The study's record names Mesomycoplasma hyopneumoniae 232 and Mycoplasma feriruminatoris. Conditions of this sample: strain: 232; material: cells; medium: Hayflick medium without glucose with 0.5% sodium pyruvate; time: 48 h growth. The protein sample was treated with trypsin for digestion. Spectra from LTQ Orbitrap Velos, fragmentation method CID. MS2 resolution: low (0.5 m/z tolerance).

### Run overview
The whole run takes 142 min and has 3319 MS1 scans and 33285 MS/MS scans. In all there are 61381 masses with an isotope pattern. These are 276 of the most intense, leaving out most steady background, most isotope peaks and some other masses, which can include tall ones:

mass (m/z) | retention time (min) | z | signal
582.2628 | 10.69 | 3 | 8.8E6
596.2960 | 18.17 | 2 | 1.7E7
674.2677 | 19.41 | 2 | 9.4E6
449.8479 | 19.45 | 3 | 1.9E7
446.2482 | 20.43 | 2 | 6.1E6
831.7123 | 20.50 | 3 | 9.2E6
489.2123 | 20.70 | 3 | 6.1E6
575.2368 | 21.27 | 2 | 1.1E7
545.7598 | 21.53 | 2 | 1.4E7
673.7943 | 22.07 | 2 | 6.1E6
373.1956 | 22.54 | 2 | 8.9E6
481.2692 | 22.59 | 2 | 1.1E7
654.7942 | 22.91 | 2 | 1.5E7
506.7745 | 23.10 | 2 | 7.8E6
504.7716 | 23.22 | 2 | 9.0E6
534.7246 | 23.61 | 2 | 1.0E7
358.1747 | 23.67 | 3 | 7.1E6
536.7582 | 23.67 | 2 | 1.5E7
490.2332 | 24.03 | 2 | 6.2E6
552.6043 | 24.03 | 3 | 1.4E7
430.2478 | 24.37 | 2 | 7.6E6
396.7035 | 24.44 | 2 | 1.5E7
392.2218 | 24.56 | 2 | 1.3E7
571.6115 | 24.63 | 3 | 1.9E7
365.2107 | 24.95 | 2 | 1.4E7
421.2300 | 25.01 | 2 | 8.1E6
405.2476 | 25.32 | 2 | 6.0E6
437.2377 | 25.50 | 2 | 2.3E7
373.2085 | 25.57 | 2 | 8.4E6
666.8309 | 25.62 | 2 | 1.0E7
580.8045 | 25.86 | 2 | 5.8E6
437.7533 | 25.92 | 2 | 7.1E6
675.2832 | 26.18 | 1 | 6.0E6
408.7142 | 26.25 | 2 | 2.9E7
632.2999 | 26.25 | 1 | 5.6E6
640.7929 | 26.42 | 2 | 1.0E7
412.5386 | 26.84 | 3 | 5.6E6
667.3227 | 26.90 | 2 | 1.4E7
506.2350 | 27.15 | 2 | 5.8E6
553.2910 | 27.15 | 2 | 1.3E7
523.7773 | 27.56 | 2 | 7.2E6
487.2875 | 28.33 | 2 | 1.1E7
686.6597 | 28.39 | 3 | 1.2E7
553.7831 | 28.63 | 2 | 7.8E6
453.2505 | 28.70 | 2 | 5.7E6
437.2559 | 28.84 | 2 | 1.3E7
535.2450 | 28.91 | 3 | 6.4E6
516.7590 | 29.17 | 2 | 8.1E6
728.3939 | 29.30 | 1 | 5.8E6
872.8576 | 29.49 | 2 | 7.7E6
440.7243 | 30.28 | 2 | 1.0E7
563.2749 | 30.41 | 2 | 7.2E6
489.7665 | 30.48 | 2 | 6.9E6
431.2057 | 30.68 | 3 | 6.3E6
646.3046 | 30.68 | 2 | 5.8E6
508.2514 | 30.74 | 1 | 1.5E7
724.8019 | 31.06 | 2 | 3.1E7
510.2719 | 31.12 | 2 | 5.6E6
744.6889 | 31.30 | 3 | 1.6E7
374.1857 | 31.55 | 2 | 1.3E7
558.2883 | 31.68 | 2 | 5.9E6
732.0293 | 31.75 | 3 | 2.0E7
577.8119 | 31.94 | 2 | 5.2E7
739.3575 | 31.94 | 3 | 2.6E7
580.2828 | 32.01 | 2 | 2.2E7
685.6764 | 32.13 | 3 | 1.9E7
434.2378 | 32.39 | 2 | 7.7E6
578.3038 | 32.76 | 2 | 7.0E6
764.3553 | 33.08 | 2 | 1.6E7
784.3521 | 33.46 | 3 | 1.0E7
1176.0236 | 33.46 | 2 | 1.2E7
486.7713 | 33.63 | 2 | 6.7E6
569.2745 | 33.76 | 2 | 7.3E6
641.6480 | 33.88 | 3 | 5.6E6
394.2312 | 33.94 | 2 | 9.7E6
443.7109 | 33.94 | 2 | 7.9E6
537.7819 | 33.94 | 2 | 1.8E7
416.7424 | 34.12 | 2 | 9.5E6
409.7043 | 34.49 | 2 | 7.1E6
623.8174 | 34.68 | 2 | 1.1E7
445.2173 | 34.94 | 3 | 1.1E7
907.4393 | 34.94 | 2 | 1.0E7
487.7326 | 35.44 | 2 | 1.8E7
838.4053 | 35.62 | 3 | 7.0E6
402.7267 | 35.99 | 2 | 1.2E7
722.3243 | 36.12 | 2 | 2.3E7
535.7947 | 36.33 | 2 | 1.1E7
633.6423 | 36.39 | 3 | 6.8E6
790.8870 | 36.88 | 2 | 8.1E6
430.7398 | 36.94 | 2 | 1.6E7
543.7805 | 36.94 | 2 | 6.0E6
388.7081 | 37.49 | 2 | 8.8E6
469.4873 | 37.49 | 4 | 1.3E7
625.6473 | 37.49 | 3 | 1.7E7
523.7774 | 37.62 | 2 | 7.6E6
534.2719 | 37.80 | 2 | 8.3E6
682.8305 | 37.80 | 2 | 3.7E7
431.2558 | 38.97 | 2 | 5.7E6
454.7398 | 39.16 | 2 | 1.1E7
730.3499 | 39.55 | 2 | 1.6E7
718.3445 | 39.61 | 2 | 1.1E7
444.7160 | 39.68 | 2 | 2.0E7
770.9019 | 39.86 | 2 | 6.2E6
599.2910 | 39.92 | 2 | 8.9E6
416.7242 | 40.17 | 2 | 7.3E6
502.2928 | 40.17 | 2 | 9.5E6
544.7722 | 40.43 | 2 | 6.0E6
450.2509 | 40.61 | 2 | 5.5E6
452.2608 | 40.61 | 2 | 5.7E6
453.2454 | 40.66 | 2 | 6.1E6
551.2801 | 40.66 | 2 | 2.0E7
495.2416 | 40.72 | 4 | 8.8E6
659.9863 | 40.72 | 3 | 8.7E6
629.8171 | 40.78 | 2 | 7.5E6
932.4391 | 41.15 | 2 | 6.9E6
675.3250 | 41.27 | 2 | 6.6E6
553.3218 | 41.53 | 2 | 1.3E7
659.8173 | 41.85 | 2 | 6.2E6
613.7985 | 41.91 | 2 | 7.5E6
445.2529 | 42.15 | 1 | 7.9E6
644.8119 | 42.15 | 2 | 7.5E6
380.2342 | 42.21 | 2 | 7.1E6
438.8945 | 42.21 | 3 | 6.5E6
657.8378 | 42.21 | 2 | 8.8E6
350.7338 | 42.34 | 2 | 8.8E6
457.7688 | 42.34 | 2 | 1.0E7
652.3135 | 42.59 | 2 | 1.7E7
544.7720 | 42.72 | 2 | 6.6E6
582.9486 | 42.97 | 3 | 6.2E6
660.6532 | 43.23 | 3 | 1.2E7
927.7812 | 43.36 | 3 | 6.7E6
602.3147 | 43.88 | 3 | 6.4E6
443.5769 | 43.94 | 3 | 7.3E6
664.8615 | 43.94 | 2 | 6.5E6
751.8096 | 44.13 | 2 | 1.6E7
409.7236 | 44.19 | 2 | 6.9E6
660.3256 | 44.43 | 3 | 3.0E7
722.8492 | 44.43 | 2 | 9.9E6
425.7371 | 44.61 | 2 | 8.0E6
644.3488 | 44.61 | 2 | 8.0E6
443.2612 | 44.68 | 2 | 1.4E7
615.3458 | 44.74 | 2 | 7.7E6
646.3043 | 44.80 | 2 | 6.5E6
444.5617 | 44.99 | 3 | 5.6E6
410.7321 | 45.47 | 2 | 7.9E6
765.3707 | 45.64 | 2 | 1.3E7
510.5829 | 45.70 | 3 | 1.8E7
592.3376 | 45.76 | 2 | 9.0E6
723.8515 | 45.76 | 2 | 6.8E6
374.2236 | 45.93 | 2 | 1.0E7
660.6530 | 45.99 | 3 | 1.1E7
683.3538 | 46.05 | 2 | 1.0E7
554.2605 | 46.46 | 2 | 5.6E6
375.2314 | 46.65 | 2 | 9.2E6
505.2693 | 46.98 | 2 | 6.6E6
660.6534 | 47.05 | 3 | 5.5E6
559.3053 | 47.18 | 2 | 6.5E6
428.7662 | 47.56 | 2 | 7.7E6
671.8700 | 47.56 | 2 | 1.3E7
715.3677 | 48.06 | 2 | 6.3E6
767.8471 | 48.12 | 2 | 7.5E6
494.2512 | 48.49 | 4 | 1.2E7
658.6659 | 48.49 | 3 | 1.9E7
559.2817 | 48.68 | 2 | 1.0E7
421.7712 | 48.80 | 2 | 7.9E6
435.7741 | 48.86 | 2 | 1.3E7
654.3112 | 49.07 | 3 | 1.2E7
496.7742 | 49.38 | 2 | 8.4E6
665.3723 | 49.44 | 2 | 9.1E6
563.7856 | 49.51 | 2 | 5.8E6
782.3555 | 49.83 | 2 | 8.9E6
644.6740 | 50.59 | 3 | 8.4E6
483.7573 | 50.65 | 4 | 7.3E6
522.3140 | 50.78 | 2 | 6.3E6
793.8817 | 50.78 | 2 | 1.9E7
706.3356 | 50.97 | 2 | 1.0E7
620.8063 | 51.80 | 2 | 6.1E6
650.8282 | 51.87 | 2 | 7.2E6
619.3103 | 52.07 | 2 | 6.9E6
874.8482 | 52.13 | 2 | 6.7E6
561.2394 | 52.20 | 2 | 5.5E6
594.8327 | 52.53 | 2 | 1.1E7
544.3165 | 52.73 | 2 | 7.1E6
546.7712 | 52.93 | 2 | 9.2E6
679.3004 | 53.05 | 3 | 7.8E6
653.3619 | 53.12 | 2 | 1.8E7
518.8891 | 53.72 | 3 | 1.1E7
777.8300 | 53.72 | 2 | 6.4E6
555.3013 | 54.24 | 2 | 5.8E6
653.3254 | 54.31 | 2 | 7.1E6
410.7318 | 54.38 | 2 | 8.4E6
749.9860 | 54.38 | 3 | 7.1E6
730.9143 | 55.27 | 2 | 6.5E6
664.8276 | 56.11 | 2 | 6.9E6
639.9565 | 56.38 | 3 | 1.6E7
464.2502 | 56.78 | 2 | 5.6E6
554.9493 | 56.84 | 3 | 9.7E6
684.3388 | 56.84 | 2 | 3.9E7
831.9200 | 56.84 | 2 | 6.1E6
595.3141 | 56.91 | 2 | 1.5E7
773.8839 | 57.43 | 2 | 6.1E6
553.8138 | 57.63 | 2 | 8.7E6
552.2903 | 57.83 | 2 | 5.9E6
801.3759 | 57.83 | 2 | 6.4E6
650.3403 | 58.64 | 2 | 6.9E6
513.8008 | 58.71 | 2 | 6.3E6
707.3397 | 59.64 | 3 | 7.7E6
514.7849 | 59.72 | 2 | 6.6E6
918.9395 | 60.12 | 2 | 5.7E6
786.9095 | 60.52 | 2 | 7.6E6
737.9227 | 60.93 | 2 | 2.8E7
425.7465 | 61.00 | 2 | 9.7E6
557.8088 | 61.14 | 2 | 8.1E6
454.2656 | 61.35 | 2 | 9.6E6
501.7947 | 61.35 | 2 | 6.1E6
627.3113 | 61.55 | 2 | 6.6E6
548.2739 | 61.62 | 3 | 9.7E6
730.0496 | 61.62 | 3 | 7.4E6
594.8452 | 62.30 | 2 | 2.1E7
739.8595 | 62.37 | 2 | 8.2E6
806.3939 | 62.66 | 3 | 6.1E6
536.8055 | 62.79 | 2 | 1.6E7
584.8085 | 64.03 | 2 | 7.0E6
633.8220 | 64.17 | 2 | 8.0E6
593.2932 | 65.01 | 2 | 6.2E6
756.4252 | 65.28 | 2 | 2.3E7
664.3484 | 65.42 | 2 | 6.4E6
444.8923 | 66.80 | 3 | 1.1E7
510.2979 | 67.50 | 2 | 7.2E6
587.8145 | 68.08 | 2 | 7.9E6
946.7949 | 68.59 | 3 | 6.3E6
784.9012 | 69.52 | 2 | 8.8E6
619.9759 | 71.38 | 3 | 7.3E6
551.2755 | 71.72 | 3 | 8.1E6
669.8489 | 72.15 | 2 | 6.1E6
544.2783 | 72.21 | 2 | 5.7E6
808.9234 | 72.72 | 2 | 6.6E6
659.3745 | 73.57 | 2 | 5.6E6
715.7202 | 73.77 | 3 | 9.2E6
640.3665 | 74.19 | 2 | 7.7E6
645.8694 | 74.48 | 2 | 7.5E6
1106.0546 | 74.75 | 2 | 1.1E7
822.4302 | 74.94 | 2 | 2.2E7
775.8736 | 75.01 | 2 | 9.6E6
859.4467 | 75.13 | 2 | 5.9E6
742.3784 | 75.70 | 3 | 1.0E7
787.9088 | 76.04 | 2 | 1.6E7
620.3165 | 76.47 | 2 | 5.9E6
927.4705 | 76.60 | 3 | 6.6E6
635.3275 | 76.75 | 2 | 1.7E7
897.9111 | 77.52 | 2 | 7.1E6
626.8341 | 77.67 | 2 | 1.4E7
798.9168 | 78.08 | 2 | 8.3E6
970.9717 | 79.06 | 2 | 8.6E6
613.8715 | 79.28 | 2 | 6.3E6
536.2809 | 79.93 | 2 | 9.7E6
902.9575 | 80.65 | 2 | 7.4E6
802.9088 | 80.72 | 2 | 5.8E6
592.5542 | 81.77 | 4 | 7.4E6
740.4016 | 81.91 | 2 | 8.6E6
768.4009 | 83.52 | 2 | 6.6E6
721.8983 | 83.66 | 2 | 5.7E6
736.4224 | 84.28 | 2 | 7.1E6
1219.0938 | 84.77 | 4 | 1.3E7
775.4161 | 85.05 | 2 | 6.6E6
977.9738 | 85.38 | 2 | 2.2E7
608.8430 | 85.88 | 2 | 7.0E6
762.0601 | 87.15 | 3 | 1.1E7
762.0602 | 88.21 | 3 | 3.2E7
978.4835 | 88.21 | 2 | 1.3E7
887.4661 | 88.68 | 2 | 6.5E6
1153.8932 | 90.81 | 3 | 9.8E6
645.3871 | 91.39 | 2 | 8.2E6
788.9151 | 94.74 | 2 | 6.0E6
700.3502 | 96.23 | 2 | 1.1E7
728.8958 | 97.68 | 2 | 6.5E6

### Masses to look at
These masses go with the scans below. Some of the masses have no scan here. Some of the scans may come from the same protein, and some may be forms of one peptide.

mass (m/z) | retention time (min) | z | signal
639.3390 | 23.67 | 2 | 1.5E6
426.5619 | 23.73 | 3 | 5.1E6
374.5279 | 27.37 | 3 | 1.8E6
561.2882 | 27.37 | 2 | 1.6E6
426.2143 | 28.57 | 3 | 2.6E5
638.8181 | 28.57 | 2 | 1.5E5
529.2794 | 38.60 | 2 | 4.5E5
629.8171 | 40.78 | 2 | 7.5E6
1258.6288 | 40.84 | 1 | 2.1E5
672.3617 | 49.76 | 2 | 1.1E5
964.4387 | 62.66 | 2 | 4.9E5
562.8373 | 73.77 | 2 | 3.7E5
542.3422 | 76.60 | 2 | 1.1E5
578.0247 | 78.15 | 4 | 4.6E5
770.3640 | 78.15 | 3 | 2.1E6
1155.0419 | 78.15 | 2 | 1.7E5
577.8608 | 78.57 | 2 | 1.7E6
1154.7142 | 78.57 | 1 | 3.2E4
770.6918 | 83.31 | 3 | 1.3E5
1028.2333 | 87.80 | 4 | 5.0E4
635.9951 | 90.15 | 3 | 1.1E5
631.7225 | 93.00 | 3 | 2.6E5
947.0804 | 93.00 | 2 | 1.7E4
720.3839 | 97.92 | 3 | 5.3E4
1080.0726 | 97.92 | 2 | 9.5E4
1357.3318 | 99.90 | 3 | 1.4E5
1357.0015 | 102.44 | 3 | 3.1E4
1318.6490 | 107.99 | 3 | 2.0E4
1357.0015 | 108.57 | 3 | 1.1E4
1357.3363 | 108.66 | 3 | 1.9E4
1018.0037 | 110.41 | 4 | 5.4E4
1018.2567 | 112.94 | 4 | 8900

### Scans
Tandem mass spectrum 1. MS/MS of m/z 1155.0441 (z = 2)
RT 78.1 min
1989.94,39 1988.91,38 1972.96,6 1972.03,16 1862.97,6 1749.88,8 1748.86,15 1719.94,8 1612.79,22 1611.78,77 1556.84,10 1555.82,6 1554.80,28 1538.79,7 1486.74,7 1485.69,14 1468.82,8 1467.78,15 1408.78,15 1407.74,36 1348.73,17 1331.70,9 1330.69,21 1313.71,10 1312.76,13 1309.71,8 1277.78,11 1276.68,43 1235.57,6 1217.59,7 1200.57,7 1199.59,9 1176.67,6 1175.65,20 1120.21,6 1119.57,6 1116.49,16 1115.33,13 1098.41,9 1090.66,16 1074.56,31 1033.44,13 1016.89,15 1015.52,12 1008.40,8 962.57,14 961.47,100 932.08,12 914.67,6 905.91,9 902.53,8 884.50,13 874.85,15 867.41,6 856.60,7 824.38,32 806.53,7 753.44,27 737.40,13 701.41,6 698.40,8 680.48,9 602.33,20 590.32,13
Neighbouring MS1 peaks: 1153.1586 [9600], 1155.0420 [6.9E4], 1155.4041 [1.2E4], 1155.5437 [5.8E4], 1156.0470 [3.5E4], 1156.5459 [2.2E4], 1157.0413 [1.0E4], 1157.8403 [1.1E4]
Best match: EFGINHGFMTTIHAYTADQR
Reliability: 99%
Annotated peaks:
590.32 → y5
680.48 → b6-18
698.40 → b6
737.40 → b7-18
753.44 → y6
824.38 → y7
884.50 → b8-18
902.53 → b8
932.08 → y16^2
961.47 → y8
962.57 → y8+i
1015.52 → b9-18
1033.44 → b9
1074.56 → y9
1090.66 → y19^2
1116.49 → b10-18
1175.65 → y10
1176.67 → y10+i
1217.59 → b11-18
1235.57 → b11
1276.68 → y11
1277.78 → y11+i
1330.69 → b12-18
1348.73 → b12
1407.74 → y12
1408.78 → y12+i
1467.78 → b13-18
1485.69 → b13
1486.74 → b13+i
1538.79 → b14-18
1554.80 → y13
1555.82 → y13+i
1556.84 → b14
1611.78 → y14
1612.79 → y14+i
1719.94 → b15
1748.86 → y15
1749.88 → y15+i
1862.97 → y16
1988.91 → b18-18
1989.94 → b18-18+i

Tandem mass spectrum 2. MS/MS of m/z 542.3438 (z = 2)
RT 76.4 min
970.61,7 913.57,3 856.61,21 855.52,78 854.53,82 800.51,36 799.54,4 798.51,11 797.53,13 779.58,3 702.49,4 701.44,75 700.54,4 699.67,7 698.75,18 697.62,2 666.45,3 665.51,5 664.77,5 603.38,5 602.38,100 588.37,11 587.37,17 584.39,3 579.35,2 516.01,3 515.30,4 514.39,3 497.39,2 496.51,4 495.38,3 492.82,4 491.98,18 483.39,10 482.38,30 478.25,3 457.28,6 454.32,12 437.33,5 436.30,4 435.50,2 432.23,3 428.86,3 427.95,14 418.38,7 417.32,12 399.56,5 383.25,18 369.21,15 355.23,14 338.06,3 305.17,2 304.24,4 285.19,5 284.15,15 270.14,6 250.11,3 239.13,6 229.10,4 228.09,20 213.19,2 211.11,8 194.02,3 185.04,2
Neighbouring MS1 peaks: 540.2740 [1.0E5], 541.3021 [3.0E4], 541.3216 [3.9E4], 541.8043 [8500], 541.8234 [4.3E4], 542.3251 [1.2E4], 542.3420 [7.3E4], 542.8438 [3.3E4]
Best match: IGLVVPSLTGK
Reliability: 99%
Annotated peaks:
284.15 → b3
305.17 → y3
355.23 → a4
383.25 → b4
454.32 → a5
457.28 → y9^2
482.38 → b5
483.39 → b5+i
579.35 → b6
584.39 → y6-18
602.38 → y6
603.38 → y6+i
666.45 → b7
701.44 → y7
702.49 → y7+i
779.58 → b8
800.51 → y8
913.57 → y9
970.61 → y10

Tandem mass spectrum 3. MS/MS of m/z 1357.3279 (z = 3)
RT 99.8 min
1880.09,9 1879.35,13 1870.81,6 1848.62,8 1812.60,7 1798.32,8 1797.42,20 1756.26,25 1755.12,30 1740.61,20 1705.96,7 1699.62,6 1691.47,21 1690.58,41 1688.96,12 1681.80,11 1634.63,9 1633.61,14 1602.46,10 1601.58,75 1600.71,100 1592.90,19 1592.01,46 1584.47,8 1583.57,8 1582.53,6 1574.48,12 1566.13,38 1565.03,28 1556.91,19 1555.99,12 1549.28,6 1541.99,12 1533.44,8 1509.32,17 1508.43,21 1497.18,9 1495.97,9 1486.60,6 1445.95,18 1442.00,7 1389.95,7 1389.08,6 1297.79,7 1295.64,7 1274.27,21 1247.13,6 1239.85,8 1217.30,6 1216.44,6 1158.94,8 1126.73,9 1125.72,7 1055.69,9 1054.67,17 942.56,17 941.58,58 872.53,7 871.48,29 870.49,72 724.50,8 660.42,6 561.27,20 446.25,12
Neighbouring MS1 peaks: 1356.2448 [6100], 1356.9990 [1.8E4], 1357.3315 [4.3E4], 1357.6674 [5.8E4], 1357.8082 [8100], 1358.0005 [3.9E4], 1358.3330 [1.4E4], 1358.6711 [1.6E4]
Best match: no reliable match

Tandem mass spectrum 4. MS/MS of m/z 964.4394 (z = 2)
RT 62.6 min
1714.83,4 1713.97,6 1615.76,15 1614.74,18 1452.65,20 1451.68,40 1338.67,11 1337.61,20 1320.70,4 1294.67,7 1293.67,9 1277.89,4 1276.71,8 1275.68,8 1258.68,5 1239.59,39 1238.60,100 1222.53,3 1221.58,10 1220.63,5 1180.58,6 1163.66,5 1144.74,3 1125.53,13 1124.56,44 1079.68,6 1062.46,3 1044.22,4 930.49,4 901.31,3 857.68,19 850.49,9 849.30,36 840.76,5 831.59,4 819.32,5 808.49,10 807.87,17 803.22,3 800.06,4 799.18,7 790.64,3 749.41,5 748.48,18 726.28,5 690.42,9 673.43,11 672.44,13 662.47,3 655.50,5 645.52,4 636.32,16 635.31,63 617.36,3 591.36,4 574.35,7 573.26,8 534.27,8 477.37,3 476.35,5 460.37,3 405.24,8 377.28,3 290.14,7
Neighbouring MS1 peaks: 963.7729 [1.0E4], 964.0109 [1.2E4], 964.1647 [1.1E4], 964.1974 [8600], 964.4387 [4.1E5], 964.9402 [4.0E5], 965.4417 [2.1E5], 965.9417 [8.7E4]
Best match: TIVYNVNC(cam)DTITEDDR
Reliability: 99%
Annotated peaks:
290.14 → y2
405.24 → y3
477.37 → b4
534.27 → y4
573.26 → b5-18
591.36 → b5
617.36 → y5-18
635.31 → y5
636.32 → y5+i
662.47 → a6
672.44 → b6-18
690.42 → b6
726.28 → y12^2
748.48 → y6
749.41 → y6+i
807.87 → y13^2
849.30 → y7
850.49 → y7+i
857.68 → y14^2
1062.46 → b9-17
1079.68 → b9
1124.56 → y9
1125.53 → y9+i
1163.66 → b10-17
1180.58 → b10
1220.63 → y10-18
1221.58 → y10-17
1222.53 → y10-17+i
1238.60 → y10
1239.59 → y10+i
1275.68 → b11-18
1276.71 → b11-17
1277.89 → b11-17+i
1293.67 → b11
1294.67 → b11+i
1320.70 → y11-17
1337.61 → y11
1338.67 → y11+i
1451.68 → y12
1452.65 → y12+i
1614.74 → y13
1615.76 → y13+i

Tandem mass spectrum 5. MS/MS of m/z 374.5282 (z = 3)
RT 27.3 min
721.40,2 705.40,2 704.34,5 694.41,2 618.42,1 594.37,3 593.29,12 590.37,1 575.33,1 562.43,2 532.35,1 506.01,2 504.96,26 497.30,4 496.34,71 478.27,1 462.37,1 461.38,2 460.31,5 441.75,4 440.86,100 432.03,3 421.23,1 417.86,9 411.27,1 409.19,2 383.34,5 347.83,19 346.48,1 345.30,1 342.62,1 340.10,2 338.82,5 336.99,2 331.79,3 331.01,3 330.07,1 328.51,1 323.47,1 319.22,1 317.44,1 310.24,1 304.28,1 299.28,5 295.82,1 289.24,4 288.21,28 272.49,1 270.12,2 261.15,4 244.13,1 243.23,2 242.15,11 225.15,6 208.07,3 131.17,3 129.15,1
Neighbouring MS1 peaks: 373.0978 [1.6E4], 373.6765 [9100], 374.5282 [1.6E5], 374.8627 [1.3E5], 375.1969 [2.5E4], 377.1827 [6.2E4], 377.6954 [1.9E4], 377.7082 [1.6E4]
Best match: LQDAPHGDLR
Reliability: 99%
Annotated peaks:
225.15 → b2-17
242.15 → b2
288.21 → y2
299.28 → y5^2
331.79 → b6^2
347.83 → y6^2
383.34 → y7^2
417.86 → b8^2
440.86 → y8^2
460.31 → y4
461.38 → y4+i
504.96 → y9^2

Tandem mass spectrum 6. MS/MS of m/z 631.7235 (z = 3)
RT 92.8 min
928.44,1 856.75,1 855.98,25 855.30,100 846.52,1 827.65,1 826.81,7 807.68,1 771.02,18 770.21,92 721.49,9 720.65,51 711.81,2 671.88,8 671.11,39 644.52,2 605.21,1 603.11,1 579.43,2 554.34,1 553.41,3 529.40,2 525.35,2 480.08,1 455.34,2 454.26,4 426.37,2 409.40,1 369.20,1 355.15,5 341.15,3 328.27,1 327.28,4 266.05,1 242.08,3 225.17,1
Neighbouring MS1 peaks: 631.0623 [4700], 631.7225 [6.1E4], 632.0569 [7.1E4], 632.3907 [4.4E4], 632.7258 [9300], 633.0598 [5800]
Best match: AIGLVVPSLTGKLDGIAIR
Reliability: 90%
Annotated peaks:
242.08 → b3
327.28 → a4
341.15 → y3-18
355.15 → b4
454.26 → b5
455.34 → b5+i
553.41 → b6
554.34 → b6+i
671.11 → y13^2
720.65 → y14^2
770.21 → y15^2
826.81 → y16^2
855.30 → y17^2

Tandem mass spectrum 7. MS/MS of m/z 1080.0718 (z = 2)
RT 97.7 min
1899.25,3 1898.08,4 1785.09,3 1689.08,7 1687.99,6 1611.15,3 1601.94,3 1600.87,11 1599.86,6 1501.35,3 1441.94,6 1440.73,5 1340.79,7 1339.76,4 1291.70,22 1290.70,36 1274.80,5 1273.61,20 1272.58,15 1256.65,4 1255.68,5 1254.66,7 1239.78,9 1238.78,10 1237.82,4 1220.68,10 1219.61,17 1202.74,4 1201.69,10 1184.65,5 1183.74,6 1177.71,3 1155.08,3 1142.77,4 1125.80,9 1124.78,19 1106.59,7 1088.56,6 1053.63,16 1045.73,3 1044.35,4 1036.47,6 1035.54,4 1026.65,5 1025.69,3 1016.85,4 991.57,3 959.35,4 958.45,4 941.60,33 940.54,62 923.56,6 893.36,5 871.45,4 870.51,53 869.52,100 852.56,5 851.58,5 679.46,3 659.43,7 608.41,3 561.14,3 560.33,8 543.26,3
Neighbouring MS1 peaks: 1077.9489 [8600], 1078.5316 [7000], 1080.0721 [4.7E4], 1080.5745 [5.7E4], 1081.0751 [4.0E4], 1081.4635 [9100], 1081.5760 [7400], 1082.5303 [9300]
Best match: ILSSASC(cam)TTNALAPLVNALDK
Reliability: 99%
Annotated peaks:
543.26 → y5-17
560.33 → y5
561.14 → y5+i
659.43 → y6
851.58 → y8-18
852.56 → y8-17
869.52 → y8
870.51 → y8+i
940.54 → y9
941.60 → y9+i
1035.54 → b10
1053.63 → y10
1088.56 → b11-18
1106.59 → b11
1124.78 → y11
1125.80 → y11+i
1201.69 → b12-18
1219.61 → b12
1220.68 → b12+i
1238.78 → y12
1239.78 → y12+i
1272.58 → b13-18
1273.61 → b13-17
1274.80 → b13-17+i
1290.70 → b13
1291.70 → b13+i
1339.76 → y13
1440.73 → y14
1599.86 → b16
1600.87 → y15
1601.94 → y15+i
1687.99 → y16
1689.08 → y16+i
1785.09 → b18
1898.08 → b19
1899.25 → b19+i

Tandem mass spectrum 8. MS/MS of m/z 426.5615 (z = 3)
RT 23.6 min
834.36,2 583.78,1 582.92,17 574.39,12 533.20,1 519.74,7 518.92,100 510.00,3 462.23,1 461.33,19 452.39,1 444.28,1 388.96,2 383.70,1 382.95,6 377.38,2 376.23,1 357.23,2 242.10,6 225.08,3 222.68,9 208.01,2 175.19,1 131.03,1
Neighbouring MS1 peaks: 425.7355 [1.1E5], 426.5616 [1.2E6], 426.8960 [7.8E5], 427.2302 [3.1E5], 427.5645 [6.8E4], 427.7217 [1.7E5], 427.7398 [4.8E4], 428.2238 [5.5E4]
Relative to scan 5, the neutral mass is about 156.10 Da heavier. Recurring here: that scan's b2. Moved by the same mass, divided by the ion's charge: scan 5's y2 to 444.28 (y3 here), y7^2 to 461.33 (y8^2 here), y8^2 to 518.92 (y9^2 here), y9^2 to 582.92 (y10^2 here).
Best match: LQDAPHGDLRR
Reliability: 99%
Annotated peaks:
222.68 → y3^2
225.08 → b2-17
242.10 → b2
388.96 → y10^3
444.28 → y3
461.33 → y8^2
510.00 → y9-18^2
518.92 → y9^2
582.92 → y10^2
834.36 → b8

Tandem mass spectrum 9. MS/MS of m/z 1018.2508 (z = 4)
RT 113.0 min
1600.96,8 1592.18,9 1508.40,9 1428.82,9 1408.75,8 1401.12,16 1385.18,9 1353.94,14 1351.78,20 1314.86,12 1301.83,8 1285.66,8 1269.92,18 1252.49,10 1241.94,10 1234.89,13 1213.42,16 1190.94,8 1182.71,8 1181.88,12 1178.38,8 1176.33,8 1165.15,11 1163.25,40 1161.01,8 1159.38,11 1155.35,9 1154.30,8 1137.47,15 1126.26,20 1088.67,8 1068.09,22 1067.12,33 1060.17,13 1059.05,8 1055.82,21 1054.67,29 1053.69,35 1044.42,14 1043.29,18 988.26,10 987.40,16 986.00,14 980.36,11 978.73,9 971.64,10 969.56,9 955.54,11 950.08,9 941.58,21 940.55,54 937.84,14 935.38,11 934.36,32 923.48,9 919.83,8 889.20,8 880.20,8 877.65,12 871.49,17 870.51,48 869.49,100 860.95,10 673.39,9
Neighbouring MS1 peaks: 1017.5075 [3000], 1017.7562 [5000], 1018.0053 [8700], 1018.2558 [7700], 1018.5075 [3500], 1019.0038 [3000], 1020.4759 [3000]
Best match: TIVYNVNC(cam)DTITEDDRILSSASC(cam)TTNALAPLVNALDK at M+2
Reliability: 30%
Other contenders: TIVYN(deam)VNC(cam)DTITEDDRILSSASC(cam)TTNALAPLVNALDK at M+1 (20%); TIVYNVNC(cam)DTITEDDRILSSASC(cam)TTN(deam)ALAPLVNALDK at M+1 (15%); TIVYNVN(deam)C(cam)DTITEDDRILSSASC(cam)TTNALAPLVNALDK at M+1 (15%)
The extra dalton could be deamidation or an isotope peak.
Annotated peaks for the leading candidate:
673.39 → b6-17
869.49 → y8
870.51 → y8+i
880.20 → y17^2
923.48 → y18^2 or y9-17
940.55 → y9
941.58 → y9+i
955.54 → b16^2
1053.69 → y10
1054.67 → y10+i
1190.94 → b21^2
1234.89 → b22^2
1252.49 → y34^3
1285.66 → y35^3
1314.86 → b23^2
1508.40 → b27^2
1600.96 → y15

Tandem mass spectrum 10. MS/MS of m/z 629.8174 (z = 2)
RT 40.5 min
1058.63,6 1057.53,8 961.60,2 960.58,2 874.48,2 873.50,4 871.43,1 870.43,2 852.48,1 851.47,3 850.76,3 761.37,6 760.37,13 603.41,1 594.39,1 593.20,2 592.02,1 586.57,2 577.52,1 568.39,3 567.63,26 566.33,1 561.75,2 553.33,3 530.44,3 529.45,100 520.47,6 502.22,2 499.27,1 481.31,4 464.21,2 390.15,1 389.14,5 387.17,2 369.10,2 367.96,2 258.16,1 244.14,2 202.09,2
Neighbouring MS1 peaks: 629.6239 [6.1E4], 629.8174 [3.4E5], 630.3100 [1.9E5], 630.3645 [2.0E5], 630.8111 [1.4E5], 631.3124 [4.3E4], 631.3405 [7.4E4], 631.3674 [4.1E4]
Best match: SNPSIEEINQK
Reliability: 99%
Annotated peaks:
389.14 → y3
390.15 → y3+i
481.31 → b5-18
499.27 → b5
502.22 → y4
520.47 → y9-18^2
529.45 → y9^2
760.37 → y6
761.37 → y6+i
870.43 → b8
871.43 → b8+i
873.50 → y7
874.48 → y7+i
1057.53 → y9
1058.63 → y9+i

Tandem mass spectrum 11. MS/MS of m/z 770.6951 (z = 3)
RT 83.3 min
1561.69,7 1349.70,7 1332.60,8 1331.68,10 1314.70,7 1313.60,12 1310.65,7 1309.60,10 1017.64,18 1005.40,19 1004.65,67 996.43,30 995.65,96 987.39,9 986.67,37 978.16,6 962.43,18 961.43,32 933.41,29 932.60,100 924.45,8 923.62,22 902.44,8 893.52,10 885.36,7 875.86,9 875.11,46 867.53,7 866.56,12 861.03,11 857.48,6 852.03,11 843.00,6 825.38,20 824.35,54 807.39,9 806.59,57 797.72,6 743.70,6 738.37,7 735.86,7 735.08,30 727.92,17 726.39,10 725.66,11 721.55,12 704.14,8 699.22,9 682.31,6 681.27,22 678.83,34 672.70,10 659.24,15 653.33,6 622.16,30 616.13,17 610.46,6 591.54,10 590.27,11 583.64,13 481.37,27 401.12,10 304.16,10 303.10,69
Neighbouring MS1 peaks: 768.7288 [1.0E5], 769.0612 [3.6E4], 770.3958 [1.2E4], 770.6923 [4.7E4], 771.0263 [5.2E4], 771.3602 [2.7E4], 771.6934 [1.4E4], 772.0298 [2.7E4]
Best match: EFGIDHGFMTTIHAYTADQR
Reliability: 90%
Annotated peaks:
303.10 → y2
401.12 → y3-17
481.37 → y8^2
583.64 → y15^3
590.27 → y5
622.16 → y16^3
678.83 → y18^3
681.27 → b6-18
682.31 → b6-18+i
699.22 → b6
704.14 → y12^2
727.92 → y19^3
735.08 → b13-18^2
738.37 → b7-18
743.70 → b13^2
806.59 → y14^2
824.35 → y7
825.38 → y7+i
852.03 → b15-18^2
861.03 → b15^2
875.11 → y15^2
885.36 → b8-18
902.44 → b16-18^2
923.62 → y16-18^2
932.60 → y16^2
961.43 → y8
962.43 → y8+i
995.65 → b18-18^2
1004.65 → b18^2
1017.64 → y18^2
1349.70 → b12

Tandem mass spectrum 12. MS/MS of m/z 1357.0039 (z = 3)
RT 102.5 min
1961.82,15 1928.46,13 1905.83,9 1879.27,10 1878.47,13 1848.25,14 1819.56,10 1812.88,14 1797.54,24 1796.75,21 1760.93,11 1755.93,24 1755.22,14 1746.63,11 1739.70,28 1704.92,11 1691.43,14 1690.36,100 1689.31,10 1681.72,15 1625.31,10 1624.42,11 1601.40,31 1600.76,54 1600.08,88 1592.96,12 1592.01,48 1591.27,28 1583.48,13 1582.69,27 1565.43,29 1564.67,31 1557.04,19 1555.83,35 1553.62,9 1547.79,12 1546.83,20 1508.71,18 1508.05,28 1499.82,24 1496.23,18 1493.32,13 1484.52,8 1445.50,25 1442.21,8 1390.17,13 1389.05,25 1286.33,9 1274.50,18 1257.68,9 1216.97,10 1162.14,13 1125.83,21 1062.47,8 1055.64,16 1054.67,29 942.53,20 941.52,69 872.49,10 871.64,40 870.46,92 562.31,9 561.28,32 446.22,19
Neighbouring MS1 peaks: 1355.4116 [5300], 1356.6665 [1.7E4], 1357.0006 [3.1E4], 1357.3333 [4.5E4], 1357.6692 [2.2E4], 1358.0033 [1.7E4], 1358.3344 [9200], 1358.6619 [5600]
Best match: TIVYNVNC(cam)DTITEDDRILSSASC(cam)TTNALAPLVN(deam)ALDK
Reliability: 95%
Annotated peaks:
446.22 → y4
561.28 → y5
562.31 → y5+i
870.46 → y8
871.64 → y8+i
941.52 → y9
942.53 → y9+i
1054.67 → y10
1055.64 → y10+i
1062.47 → b9-17
1389.05 → y26^2
1445.50 → y27^2
1496.23 → y28^2
1508.05 → b27^2
1553.62 → y29^2
1555.83 → b28-18^2
1564.67 → b28^2
1591.27 → b29-18^2
1600.08 → b29^2
1624.42 → y30-18^2
1690.36 → y31^2
1739.70 → y32^2
1755.22 → b32^2
1796.75 → y33^2
1848.25 → b34^2
1878.47 → y34^2
1961.82 → b36^2

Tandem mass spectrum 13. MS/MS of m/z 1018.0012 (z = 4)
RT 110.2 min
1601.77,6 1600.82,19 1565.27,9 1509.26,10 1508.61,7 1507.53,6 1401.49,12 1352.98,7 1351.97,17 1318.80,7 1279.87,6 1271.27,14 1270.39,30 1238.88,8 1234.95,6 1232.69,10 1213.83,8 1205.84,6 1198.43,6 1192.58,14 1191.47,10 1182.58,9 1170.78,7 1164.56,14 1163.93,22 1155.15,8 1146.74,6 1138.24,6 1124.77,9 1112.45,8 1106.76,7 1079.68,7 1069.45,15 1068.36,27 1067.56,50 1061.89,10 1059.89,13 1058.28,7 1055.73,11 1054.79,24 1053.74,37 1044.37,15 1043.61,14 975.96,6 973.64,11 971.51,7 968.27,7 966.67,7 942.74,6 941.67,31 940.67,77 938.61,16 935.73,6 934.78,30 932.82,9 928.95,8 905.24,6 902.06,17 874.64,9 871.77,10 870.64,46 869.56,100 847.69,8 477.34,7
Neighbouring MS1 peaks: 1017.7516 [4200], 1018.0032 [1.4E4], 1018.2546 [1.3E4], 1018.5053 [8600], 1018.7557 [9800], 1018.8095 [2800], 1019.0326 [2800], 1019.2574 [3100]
Best match: TIVYNVN(deam)C(cam)DTITEDDRILSSASC(cam)TTNALAPLVNALDK
Reliability: 30%
Other contenders: TIVYN(deam)VNC(cam)DTITEDDRILSSASC(cam)TTNALAPLVNALDK (30%); TIVYNVNC(cam)DTITEDDRILSSASC(cam)TTN(deam)ALAPLVNALDK (15%)
These differ only in where the modification sits.
Annotated peaks for the leading candidate:
477.34 → b4
869.56 → y8
870.64 → y8+i
940.67 → y9
941.67 → y9+i
1053.74 → y10
1054.79 → y10+i
1106.76 → y11-18
1112.45 → b19^2
1124.77 → y11
1164.56 → b10-17
1182.58 → b21-18^2
1191.47 → b21^2
1198.43 → y33^3
1238.88 → y12
1508.61 → b27^2
1565.27 → b28^2
1600.82 → y15 or b29^2

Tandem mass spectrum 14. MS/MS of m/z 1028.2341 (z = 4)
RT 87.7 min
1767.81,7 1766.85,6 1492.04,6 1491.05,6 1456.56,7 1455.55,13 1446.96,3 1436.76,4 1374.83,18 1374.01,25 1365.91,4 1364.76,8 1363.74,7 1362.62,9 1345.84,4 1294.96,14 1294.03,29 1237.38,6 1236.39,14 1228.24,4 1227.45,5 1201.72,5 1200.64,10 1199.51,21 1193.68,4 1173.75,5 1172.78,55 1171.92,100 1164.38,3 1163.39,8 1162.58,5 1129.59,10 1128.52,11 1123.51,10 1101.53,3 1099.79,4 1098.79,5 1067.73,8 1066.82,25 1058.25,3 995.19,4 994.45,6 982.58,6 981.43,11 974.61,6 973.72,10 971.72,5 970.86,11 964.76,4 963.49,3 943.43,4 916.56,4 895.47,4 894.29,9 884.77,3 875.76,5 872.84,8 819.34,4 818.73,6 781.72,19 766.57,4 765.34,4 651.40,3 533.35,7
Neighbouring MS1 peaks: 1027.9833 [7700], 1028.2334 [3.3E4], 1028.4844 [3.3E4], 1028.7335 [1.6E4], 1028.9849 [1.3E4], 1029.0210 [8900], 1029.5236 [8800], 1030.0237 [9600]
Best match: MREYANESFAYC(cam)DEPIVSSDIIGDRHGSIFDATLTK at M+2
Reliability: 98%
Annotated peaks:
533.35 → y5
651.40 → b5
765.34 → b6
781.72 → y22^3
819.34 → b13^2
894.29 → b7
895.47 → b7+i
963.49 → b8-18
970.86 → y26^3
973.72 → y18^2
981.43 → b8
982.58 → b8+i
1066.82 → y20^2
1123.51 → y21^2
1128.52 → b9
1129.59 → b9+i
1162.58 → y22-18^2
1171.92 → y22^2
1199.51 → b10
1200.64 → b10+i
1236.39 → y23^2
1294.03 → y24^2
1345.84 → y12
1362.62 → b11
1363.74 → b11+i
1364.76 → y25-18^2
1374.01 → y25^2
1455.55 → y26^2

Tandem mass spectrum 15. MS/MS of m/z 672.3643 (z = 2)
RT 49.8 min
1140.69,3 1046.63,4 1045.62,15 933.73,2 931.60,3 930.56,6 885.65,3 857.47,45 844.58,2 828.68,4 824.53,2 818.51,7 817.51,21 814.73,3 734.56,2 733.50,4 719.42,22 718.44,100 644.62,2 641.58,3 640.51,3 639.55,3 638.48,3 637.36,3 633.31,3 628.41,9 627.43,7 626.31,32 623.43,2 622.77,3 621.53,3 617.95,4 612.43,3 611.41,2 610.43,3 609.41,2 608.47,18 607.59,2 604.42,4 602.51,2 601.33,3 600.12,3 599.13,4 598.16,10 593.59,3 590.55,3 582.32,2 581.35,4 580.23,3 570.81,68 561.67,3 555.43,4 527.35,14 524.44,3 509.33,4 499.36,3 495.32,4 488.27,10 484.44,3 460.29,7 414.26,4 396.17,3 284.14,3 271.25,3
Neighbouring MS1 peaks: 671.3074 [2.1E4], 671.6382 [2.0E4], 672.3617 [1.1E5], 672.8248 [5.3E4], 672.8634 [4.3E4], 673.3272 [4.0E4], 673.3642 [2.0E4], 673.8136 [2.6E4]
Best match: AAGVN(deam)LVPSSTGAAK
Reliability: 90%
Annotated peaks:
396.17 → b5-18
414.26 → b5
499.36 → a6
509.33 → b6-18
527.35 → b6
604.42 → y7-17
608.47 → b7-18
626.31 → b7
627.43 → b7+i
718.44 → y8
719.42 → y8+i
817.51 → y9
818.51 → y9+i
930.56 → y10
931.60 → y10+i
1045.62 → y11
1046.63 → y11+i

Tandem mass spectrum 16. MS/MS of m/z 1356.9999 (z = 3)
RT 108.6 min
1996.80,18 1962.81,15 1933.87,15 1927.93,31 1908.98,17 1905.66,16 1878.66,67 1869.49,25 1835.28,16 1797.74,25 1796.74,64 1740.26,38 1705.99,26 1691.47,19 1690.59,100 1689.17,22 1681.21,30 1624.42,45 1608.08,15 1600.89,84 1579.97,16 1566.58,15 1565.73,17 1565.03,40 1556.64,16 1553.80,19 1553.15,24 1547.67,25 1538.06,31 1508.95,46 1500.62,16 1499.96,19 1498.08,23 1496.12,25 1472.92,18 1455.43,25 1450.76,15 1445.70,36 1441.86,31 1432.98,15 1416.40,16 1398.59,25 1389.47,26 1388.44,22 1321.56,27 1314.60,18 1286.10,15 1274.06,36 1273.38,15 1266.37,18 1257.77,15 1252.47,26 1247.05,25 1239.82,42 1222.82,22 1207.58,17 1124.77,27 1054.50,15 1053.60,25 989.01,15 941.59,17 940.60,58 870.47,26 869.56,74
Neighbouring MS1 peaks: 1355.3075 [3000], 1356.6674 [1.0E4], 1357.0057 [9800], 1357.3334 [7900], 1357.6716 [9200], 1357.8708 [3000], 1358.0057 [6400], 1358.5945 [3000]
The same precursor as scan 12, but 6 min later. A modification may sit on another residue here, which would move the fragments between the two sites. Recurring here: that scan's b28^2, y27^2, y28^2, y31^2, y33^2 and y34^2.
Best match: TIVYNVNC(cam)DTITEDDRILSSASC(cam)TTN(deam)ALAPLVNALDK
Reliability: 95%
Annotated peaks:
869.56 → y8
870.47 → y8+i
940.60 → y9
941.59 → y9+i
1053.60 → y10
1054.50 → y10+i
1124.77 → y11
1239.82 → y12
1274.06 → y24^2
1314.60 → b23^2
1441.86 → y14
1445.70 → y27^2
1496.12 → y28^2
1499.96 → b27-18^2
1508.95 → b27^2
1565.03 → b28^2
1600.89 → b29^2
1690.59 → y31^2
1705.99 → b31^2
1740.26 → y32^2
1796.74 → y33^2
1869.49 → y34-18^2
1878.66 → y34^2
1927.93 → y35^2
1933.87 → y19

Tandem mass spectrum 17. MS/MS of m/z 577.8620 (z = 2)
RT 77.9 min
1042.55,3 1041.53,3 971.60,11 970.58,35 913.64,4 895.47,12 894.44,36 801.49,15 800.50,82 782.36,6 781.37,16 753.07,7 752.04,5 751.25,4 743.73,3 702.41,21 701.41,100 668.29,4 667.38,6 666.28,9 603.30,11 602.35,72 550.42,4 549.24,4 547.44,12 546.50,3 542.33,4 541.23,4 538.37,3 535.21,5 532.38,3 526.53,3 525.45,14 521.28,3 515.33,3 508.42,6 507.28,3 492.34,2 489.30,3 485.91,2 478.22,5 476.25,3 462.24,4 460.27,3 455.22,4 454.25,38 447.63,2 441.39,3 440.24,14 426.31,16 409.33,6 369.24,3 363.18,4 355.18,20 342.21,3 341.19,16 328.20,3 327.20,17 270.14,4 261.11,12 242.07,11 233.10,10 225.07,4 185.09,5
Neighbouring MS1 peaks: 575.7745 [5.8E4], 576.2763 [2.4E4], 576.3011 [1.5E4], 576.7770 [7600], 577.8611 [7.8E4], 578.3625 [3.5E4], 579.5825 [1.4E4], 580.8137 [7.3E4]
Compared with scan 2, the neutral mass is about 71.04 Da heavier. Shared peaks include that scan's y6, y7, y8, y9 and y10. Moved by the same mass: that scan's b3 to 355.18 (b4 here), b4 to 454.25 (b5 here).
Best match: AIGLVVPSLTGK
Reliability: 99%
Annotated peaks:
185.09 → b2
242.07 → b3
327.20 → a4
355.18 → b4
426.31 → a5
454.25 → b5
455.22 → b5+i
485.91 → y10^2
542.33 → y11^2
602.35 → y6
603.30 → y6+i
701.41 → y7
702.41 → y7+i
800.50 → y8
801.49 → y8+i
913.64 → y9
970.58 → y10
971.60 → y10+i

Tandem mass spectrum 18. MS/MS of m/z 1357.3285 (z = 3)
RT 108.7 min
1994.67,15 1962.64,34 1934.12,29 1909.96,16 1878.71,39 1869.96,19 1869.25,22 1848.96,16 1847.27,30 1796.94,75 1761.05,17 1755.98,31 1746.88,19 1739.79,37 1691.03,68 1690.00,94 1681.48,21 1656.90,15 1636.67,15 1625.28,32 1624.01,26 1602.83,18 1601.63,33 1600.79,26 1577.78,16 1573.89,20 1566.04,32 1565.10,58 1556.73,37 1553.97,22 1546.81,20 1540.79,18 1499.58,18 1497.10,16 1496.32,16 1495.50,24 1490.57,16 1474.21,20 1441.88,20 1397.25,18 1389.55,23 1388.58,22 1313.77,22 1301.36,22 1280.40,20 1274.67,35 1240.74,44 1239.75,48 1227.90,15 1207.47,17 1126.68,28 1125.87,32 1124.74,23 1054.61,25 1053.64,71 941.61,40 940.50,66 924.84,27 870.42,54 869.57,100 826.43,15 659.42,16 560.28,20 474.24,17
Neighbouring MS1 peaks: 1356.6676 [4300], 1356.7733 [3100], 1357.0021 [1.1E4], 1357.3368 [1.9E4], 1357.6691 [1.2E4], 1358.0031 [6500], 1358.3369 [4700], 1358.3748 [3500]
Best match: TIVYNVNC(cam)DTITEDDRILSSASC(cam)TTN(deam)ALAPLVNALDK at M+1
Reliability: 80%
Other contenders: TIVYN(deam)VNC(cam)DTITEDDRILSSASC(cam)TTN(deam)ALAPLVNALDK (5%)
Annotated peaks for the leading candidate:
560.28 → y5
659.42 → y6
869.57 → y8
870.42 → y8+i
940.50 → y9
941.61 → y9+i
1053.64 → y10
1054.61 → y10+i
1124.74 → y11
1239.75 → y12
1240.74 → y12+i
1388.58 → y26^2
1441.88 → y14
1565.10 → b28^2
1600.79 → b29^2
1601.63 → y15
1602.83 → y15+i
1681.48 → y31-18^2
1739.79 → y32^2
1796.94 → y33^2
1878.71 → y34^2
1909.96 → b16
1934.12 → y19

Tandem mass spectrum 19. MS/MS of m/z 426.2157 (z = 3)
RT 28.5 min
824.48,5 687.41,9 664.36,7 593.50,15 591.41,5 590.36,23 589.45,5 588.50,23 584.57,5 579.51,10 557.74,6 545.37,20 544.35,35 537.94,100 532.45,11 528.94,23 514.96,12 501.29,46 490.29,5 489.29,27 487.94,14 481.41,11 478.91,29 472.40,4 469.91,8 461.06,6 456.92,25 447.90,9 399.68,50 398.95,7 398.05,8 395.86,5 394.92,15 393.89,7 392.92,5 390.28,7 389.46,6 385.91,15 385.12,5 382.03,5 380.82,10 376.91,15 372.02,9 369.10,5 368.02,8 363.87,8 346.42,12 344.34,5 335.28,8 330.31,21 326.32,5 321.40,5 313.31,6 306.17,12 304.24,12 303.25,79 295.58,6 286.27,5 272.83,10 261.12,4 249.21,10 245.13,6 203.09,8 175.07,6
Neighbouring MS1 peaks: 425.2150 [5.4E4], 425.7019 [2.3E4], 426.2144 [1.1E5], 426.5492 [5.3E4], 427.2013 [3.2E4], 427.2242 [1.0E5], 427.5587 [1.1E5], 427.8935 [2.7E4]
Against scan 1, the neutral mass is about 1032.45 Da lighter. The peaks in common include scan 1's y5 and y7. Shifted by that mass: that scan's b11 to 203.09 (b2 here), b15 to 687.41 (b6 here).
Best match: TTIHAYTADQR
Reliability: 99%
Annotated peaks:
203.09 → b2
303.25 → y2
335.28 → b6-18^2
344.34 → b6^2
385.91 → b7-18^2
394.92 → b7^2
478.91 → b9-18^2
481.41 → y8^2
487.94 → b9^2
489.29 → y4
490.29 → y4+i
537.94 → y9^2
588.50 → y10^2
590.36 → y5
591.41 → y5+i
687.41 → b6
824.48 → y7

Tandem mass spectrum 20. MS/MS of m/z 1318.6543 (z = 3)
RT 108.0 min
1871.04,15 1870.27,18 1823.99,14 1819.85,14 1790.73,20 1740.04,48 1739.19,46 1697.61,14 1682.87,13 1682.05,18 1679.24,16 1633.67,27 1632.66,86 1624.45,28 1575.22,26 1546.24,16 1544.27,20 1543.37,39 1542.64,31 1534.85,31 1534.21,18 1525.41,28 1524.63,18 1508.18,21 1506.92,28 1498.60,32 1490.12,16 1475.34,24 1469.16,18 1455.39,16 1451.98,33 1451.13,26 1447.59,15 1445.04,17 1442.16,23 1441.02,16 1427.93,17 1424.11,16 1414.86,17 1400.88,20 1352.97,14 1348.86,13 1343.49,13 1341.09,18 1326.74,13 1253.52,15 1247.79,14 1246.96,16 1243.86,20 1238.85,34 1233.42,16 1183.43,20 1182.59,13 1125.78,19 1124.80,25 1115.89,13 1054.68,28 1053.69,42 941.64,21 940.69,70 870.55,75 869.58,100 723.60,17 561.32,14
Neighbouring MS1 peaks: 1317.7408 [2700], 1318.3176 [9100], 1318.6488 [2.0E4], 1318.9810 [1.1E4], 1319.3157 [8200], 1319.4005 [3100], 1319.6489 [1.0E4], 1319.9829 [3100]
Compared with scan 16, the neutral mass is about 115.04 Da lighter. The peaks in common include scan 16's y8, y9, y10 and y11. Shifted by that mass, divided by the ion's charge: that scan's b27^2 to 1451.13, b29^2 to 1543.37, y31^2 to 1632.66, y33^2 to 1739.19.
Best match: TIVYNVNCDTITEDDRILSSASCTTNALAPLVNALDK
Reliability: 90%
Annotated peaks:
869.58 → y8
940.69 → y9
941.64 → y9+i
1053.69 → y10
1054.68 → y10+i
1124.80 → y11
1125.78 → y11+i
1238.85 → y12
1441.02 → y14
1451.13 → b27^2
1508.18 → b28^2
1524.63 → y29^2
1543.37 → b29^2
1632.66 → y31^2
1739.19 → y33^2
1790.73 → b34^2

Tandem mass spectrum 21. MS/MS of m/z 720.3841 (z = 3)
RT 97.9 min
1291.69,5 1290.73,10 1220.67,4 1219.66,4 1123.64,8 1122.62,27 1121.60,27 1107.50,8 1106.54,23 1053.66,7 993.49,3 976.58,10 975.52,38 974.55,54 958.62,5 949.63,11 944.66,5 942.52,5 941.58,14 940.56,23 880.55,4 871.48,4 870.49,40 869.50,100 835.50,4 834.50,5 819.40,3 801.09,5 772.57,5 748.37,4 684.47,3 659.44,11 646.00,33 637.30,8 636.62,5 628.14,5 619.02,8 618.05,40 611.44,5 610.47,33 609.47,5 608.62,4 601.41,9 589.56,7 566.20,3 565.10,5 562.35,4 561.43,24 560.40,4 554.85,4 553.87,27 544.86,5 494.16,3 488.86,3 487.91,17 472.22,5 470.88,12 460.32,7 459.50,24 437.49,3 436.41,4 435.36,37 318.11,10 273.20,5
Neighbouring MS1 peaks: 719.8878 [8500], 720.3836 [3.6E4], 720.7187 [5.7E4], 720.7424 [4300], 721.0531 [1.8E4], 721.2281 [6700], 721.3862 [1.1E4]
The same neutral mass as scan 7, at another charge and at about the same time. The peaks in common include that scan's b11, b12, b13, y5, y6, y8, y9 and y10.
Best match: ILSSASC(cam)TTNALAPLVNALDK
Reliability: 90%
Annotated peaks:
435.36 → y8^2
470.88 → y9^2
472.22 → b5
544.86 → b11-18^2
553.87 → b11^2 or y11-18^2
560.40 → y5
601.41 → b12-18^2
610.47 → b12^2
637.30 → b13-18^2 or b13-17^2
646.00 → b13^2
659.44 → y6
772.57 → y7
869.50 → y8
870.49 → y8+i
940.56 → y9
941.58 → y9+i
949.63 → b19^2
1053.66 → y10
1106.54 → b11
1107.50 → b11+i
1219.66 → b12
1220.67 → b12+i
1290.73 → b13
1291.69 → b13+i

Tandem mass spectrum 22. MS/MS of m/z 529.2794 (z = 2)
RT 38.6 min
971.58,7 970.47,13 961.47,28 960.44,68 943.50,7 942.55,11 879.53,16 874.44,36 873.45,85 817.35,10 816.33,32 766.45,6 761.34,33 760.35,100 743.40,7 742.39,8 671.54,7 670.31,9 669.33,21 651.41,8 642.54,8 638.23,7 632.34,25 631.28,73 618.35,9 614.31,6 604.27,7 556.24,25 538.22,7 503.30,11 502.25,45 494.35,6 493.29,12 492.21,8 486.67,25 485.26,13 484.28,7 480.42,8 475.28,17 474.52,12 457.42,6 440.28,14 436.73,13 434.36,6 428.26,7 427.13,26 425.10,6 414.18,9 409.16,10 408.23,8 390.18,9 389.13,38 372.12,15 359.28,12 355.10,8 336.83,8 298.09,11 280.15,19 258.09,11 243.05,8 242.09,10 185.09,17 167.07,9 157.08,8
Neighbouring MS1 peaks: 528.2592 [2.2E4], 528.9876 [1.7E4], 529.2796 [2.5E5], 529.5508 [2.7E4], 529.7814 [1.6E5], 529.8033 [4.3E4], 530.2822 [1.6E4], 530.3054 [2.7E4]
Against scan 10, the neutral mass is about 201.08 Da lighter. The peaks in common include scan 10's y3, y4, y6 and y7. Moved by the same mass: scan 10's b5 to 298.09 (b3 here), b8 to 669.33 (b6 here).
Best match: PSIEEINQK
Reliability: 99%
Annotated peaks:
157.08 → a2
167.07 → b2-18
185.09 → b2
258.09 → y2-17
280.15 → b3-18
298.09 → b3
372.12 → y3-17
389.13 → y3
390.18 → y3+i
409.16 → b4-18
427.13 → b4
428.26 → b4+i
484.28 → y4-18
485.26 → y4-17
502.25 → y4
503.30 → y4+i
538.22 → b5-18
556.24 → b5
614.31 → y5-17
631.28 → y5
632.34 → y5+i
669.33 → b6
670.31 → b6+i
742.39 → y6-18
760.35 → y6
761.34 → y6+i
766.45 → b7-17
873.45 → y7
874.44 → y7+i
960.44 → y8
961.47 → y8+i

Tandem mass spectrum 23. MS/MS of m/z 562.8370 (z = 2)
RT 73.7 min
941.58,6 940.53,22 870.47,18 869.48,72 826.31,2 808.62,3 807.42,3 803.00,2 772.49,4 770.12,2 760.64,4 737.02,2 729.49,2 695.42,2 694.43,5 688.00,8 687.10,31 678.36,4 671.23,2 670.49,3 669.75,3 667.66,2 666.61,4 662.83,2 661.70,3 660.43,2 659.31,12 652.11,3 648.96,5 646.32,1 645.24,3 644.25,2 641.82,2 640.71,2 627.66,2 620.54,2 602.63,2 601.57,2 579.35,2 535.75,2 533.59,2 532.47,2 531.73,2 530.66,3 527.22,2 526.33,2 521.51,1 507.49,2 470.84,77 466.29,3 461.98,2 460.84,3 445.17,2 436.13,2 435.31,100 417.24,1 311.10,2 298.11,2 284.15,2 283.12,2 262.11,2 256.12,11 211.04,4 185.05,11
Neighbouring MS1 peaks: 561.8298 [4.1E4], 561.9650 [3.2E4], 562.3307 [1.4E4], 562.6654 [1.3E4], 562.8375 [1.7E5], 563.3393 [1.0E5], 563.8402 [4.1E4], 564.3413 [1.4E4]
Relative to scan 7, this peptide measures about 1034.47 Da lighter. Recurring here: scan 7's y6, y8 and y9. Shifted by that mass: that scan's b12 to 185.05 (b2 here), b13 to 256.12 (b3 here).
Best match: ALAPLVNALDK
Reliability: 99%
Annotated peaks:
185.05 → b2
256.12 → b3
262.11 → y2
435.31 → y8^2
466.29 → b5
470.84 → y9^2
659.31 → y6
660.43 → y6+i
772.49 → y7
869.48 → y8
870.47 → y8+i
940.53 → y9
941.58 → y9+i

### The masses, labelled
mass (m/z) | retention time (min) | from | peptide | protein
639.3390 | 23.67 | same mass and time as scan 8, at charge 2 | LQDAPHGDLRR | gap
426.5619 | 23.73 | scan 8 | LQDAPHGDLRR | gap
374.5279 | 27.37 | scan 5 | LQDAPHGDLR | gap
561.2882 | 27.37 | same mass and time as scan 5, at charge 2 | LQDAPHGDLR | gap
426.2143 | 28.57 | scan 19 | TTIHAYTADQR | gap
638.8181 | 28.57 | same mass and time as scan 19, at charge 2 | TTIHAYTADQR | gap
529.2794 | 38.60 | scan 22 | PSIEEINQK | gap
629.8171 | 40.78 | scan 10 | SNPSIEEINQK | gap
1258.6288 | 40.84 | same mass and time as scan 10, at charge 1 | SNPSIEEINQK | gap
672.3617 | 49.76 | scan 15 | AAGVN(deam)LVPSSTGAAK | gap
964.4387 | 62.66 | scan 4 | TIVYNVNC(cam)DTITEDDR | gap
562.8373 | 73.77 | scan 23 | ALAPLVNALDK | gap
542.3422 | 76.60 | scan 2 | IGLVVPSLTGK | gap
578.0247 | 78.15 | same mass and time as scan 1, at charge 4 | EFGINHGFMTTIHAYTADQR | gap
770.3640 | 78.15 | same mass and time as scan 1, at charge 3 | EFGINHGFMTTIHAYTADQR | gap
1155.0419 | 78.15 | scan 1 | EFGINHGFMTTIHAYTADQR | gap
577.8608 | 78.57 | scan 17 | AIGLVVPSLTGK | gap
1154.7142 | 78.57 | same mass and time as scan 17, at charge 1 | AIGLVVPSLTGK | gap
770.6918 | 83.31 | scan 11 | EFGIDHGFMTTIHAYTADQR | gap (or a close relative)
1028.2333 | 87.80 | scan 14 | MREYANESFAYC(cam)DEPIVSSDIIGDRHGSIFDATLTK at M+2 | gap
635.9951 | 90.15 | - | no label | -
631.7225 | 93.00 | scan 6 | AIGLVVPSLTGKLDGIAIR | gap
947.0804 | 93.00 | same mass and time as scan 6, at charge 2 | AIGLVVPSLTGKLDGIAIR | gap
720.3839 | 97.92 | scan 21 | ILSSASC(cam)TTNALAPLVNALDK | gap
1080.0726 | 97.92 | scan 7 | ILSSASC(cam)TTNALAPLVNALDK | gap
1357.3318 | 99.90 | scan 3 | no label | -
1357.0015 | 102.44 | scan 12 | TIVYNVNC(cam)DTITEDDRILSSASC(cam)TTNALAPLVN(deam)ALDK | gap
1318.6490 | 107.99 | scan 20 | TIVYNVNCDTITEDDRILSSASCTTNALAPLVNALDK | gap
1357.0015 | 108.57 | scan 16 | TIVYNVNC(cam)DTITEDDRILSSASC(cam)TTN(deam)ALAPLVNALDK | gap
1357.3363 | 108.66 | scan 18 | TIVYNVNC(cam)DTITEDDRILSSASC(cam)TTN(deam)ALAPLVNALDK at M+1 (modification uncertain) | gap
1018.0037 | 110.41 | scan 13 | TIVYNVN(deam)C(cam)DTITEDDRILSSASC(cam)TTNALAPLVNALDK (only a guess) | gap, if the peptide is right
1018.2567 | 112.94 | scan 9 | TIVYNVNC(cam)DTITEDDRILSSASC(cam)TTNALAPLVNALDK at M+2 (only a guess) | gap, if the peptide is right

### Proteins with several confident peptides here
- Scans 1, 2, 4, 5, 6, 7, 8, 10, 11, 12, 14, 15, 16, 17, 18, 19, 20, 21, 22 and 23: 16 peptides of Glyceraldehyde-3-phosphate dehydrogenase (gap, Q602B4, Mesomycoplasma hyopneumoniae). These scans cover residues 134-201, 204-237 and 254-300 of its 336 residues. 1 of the peptides could also come from a close relative. Scans 9 and 13 may belong here too.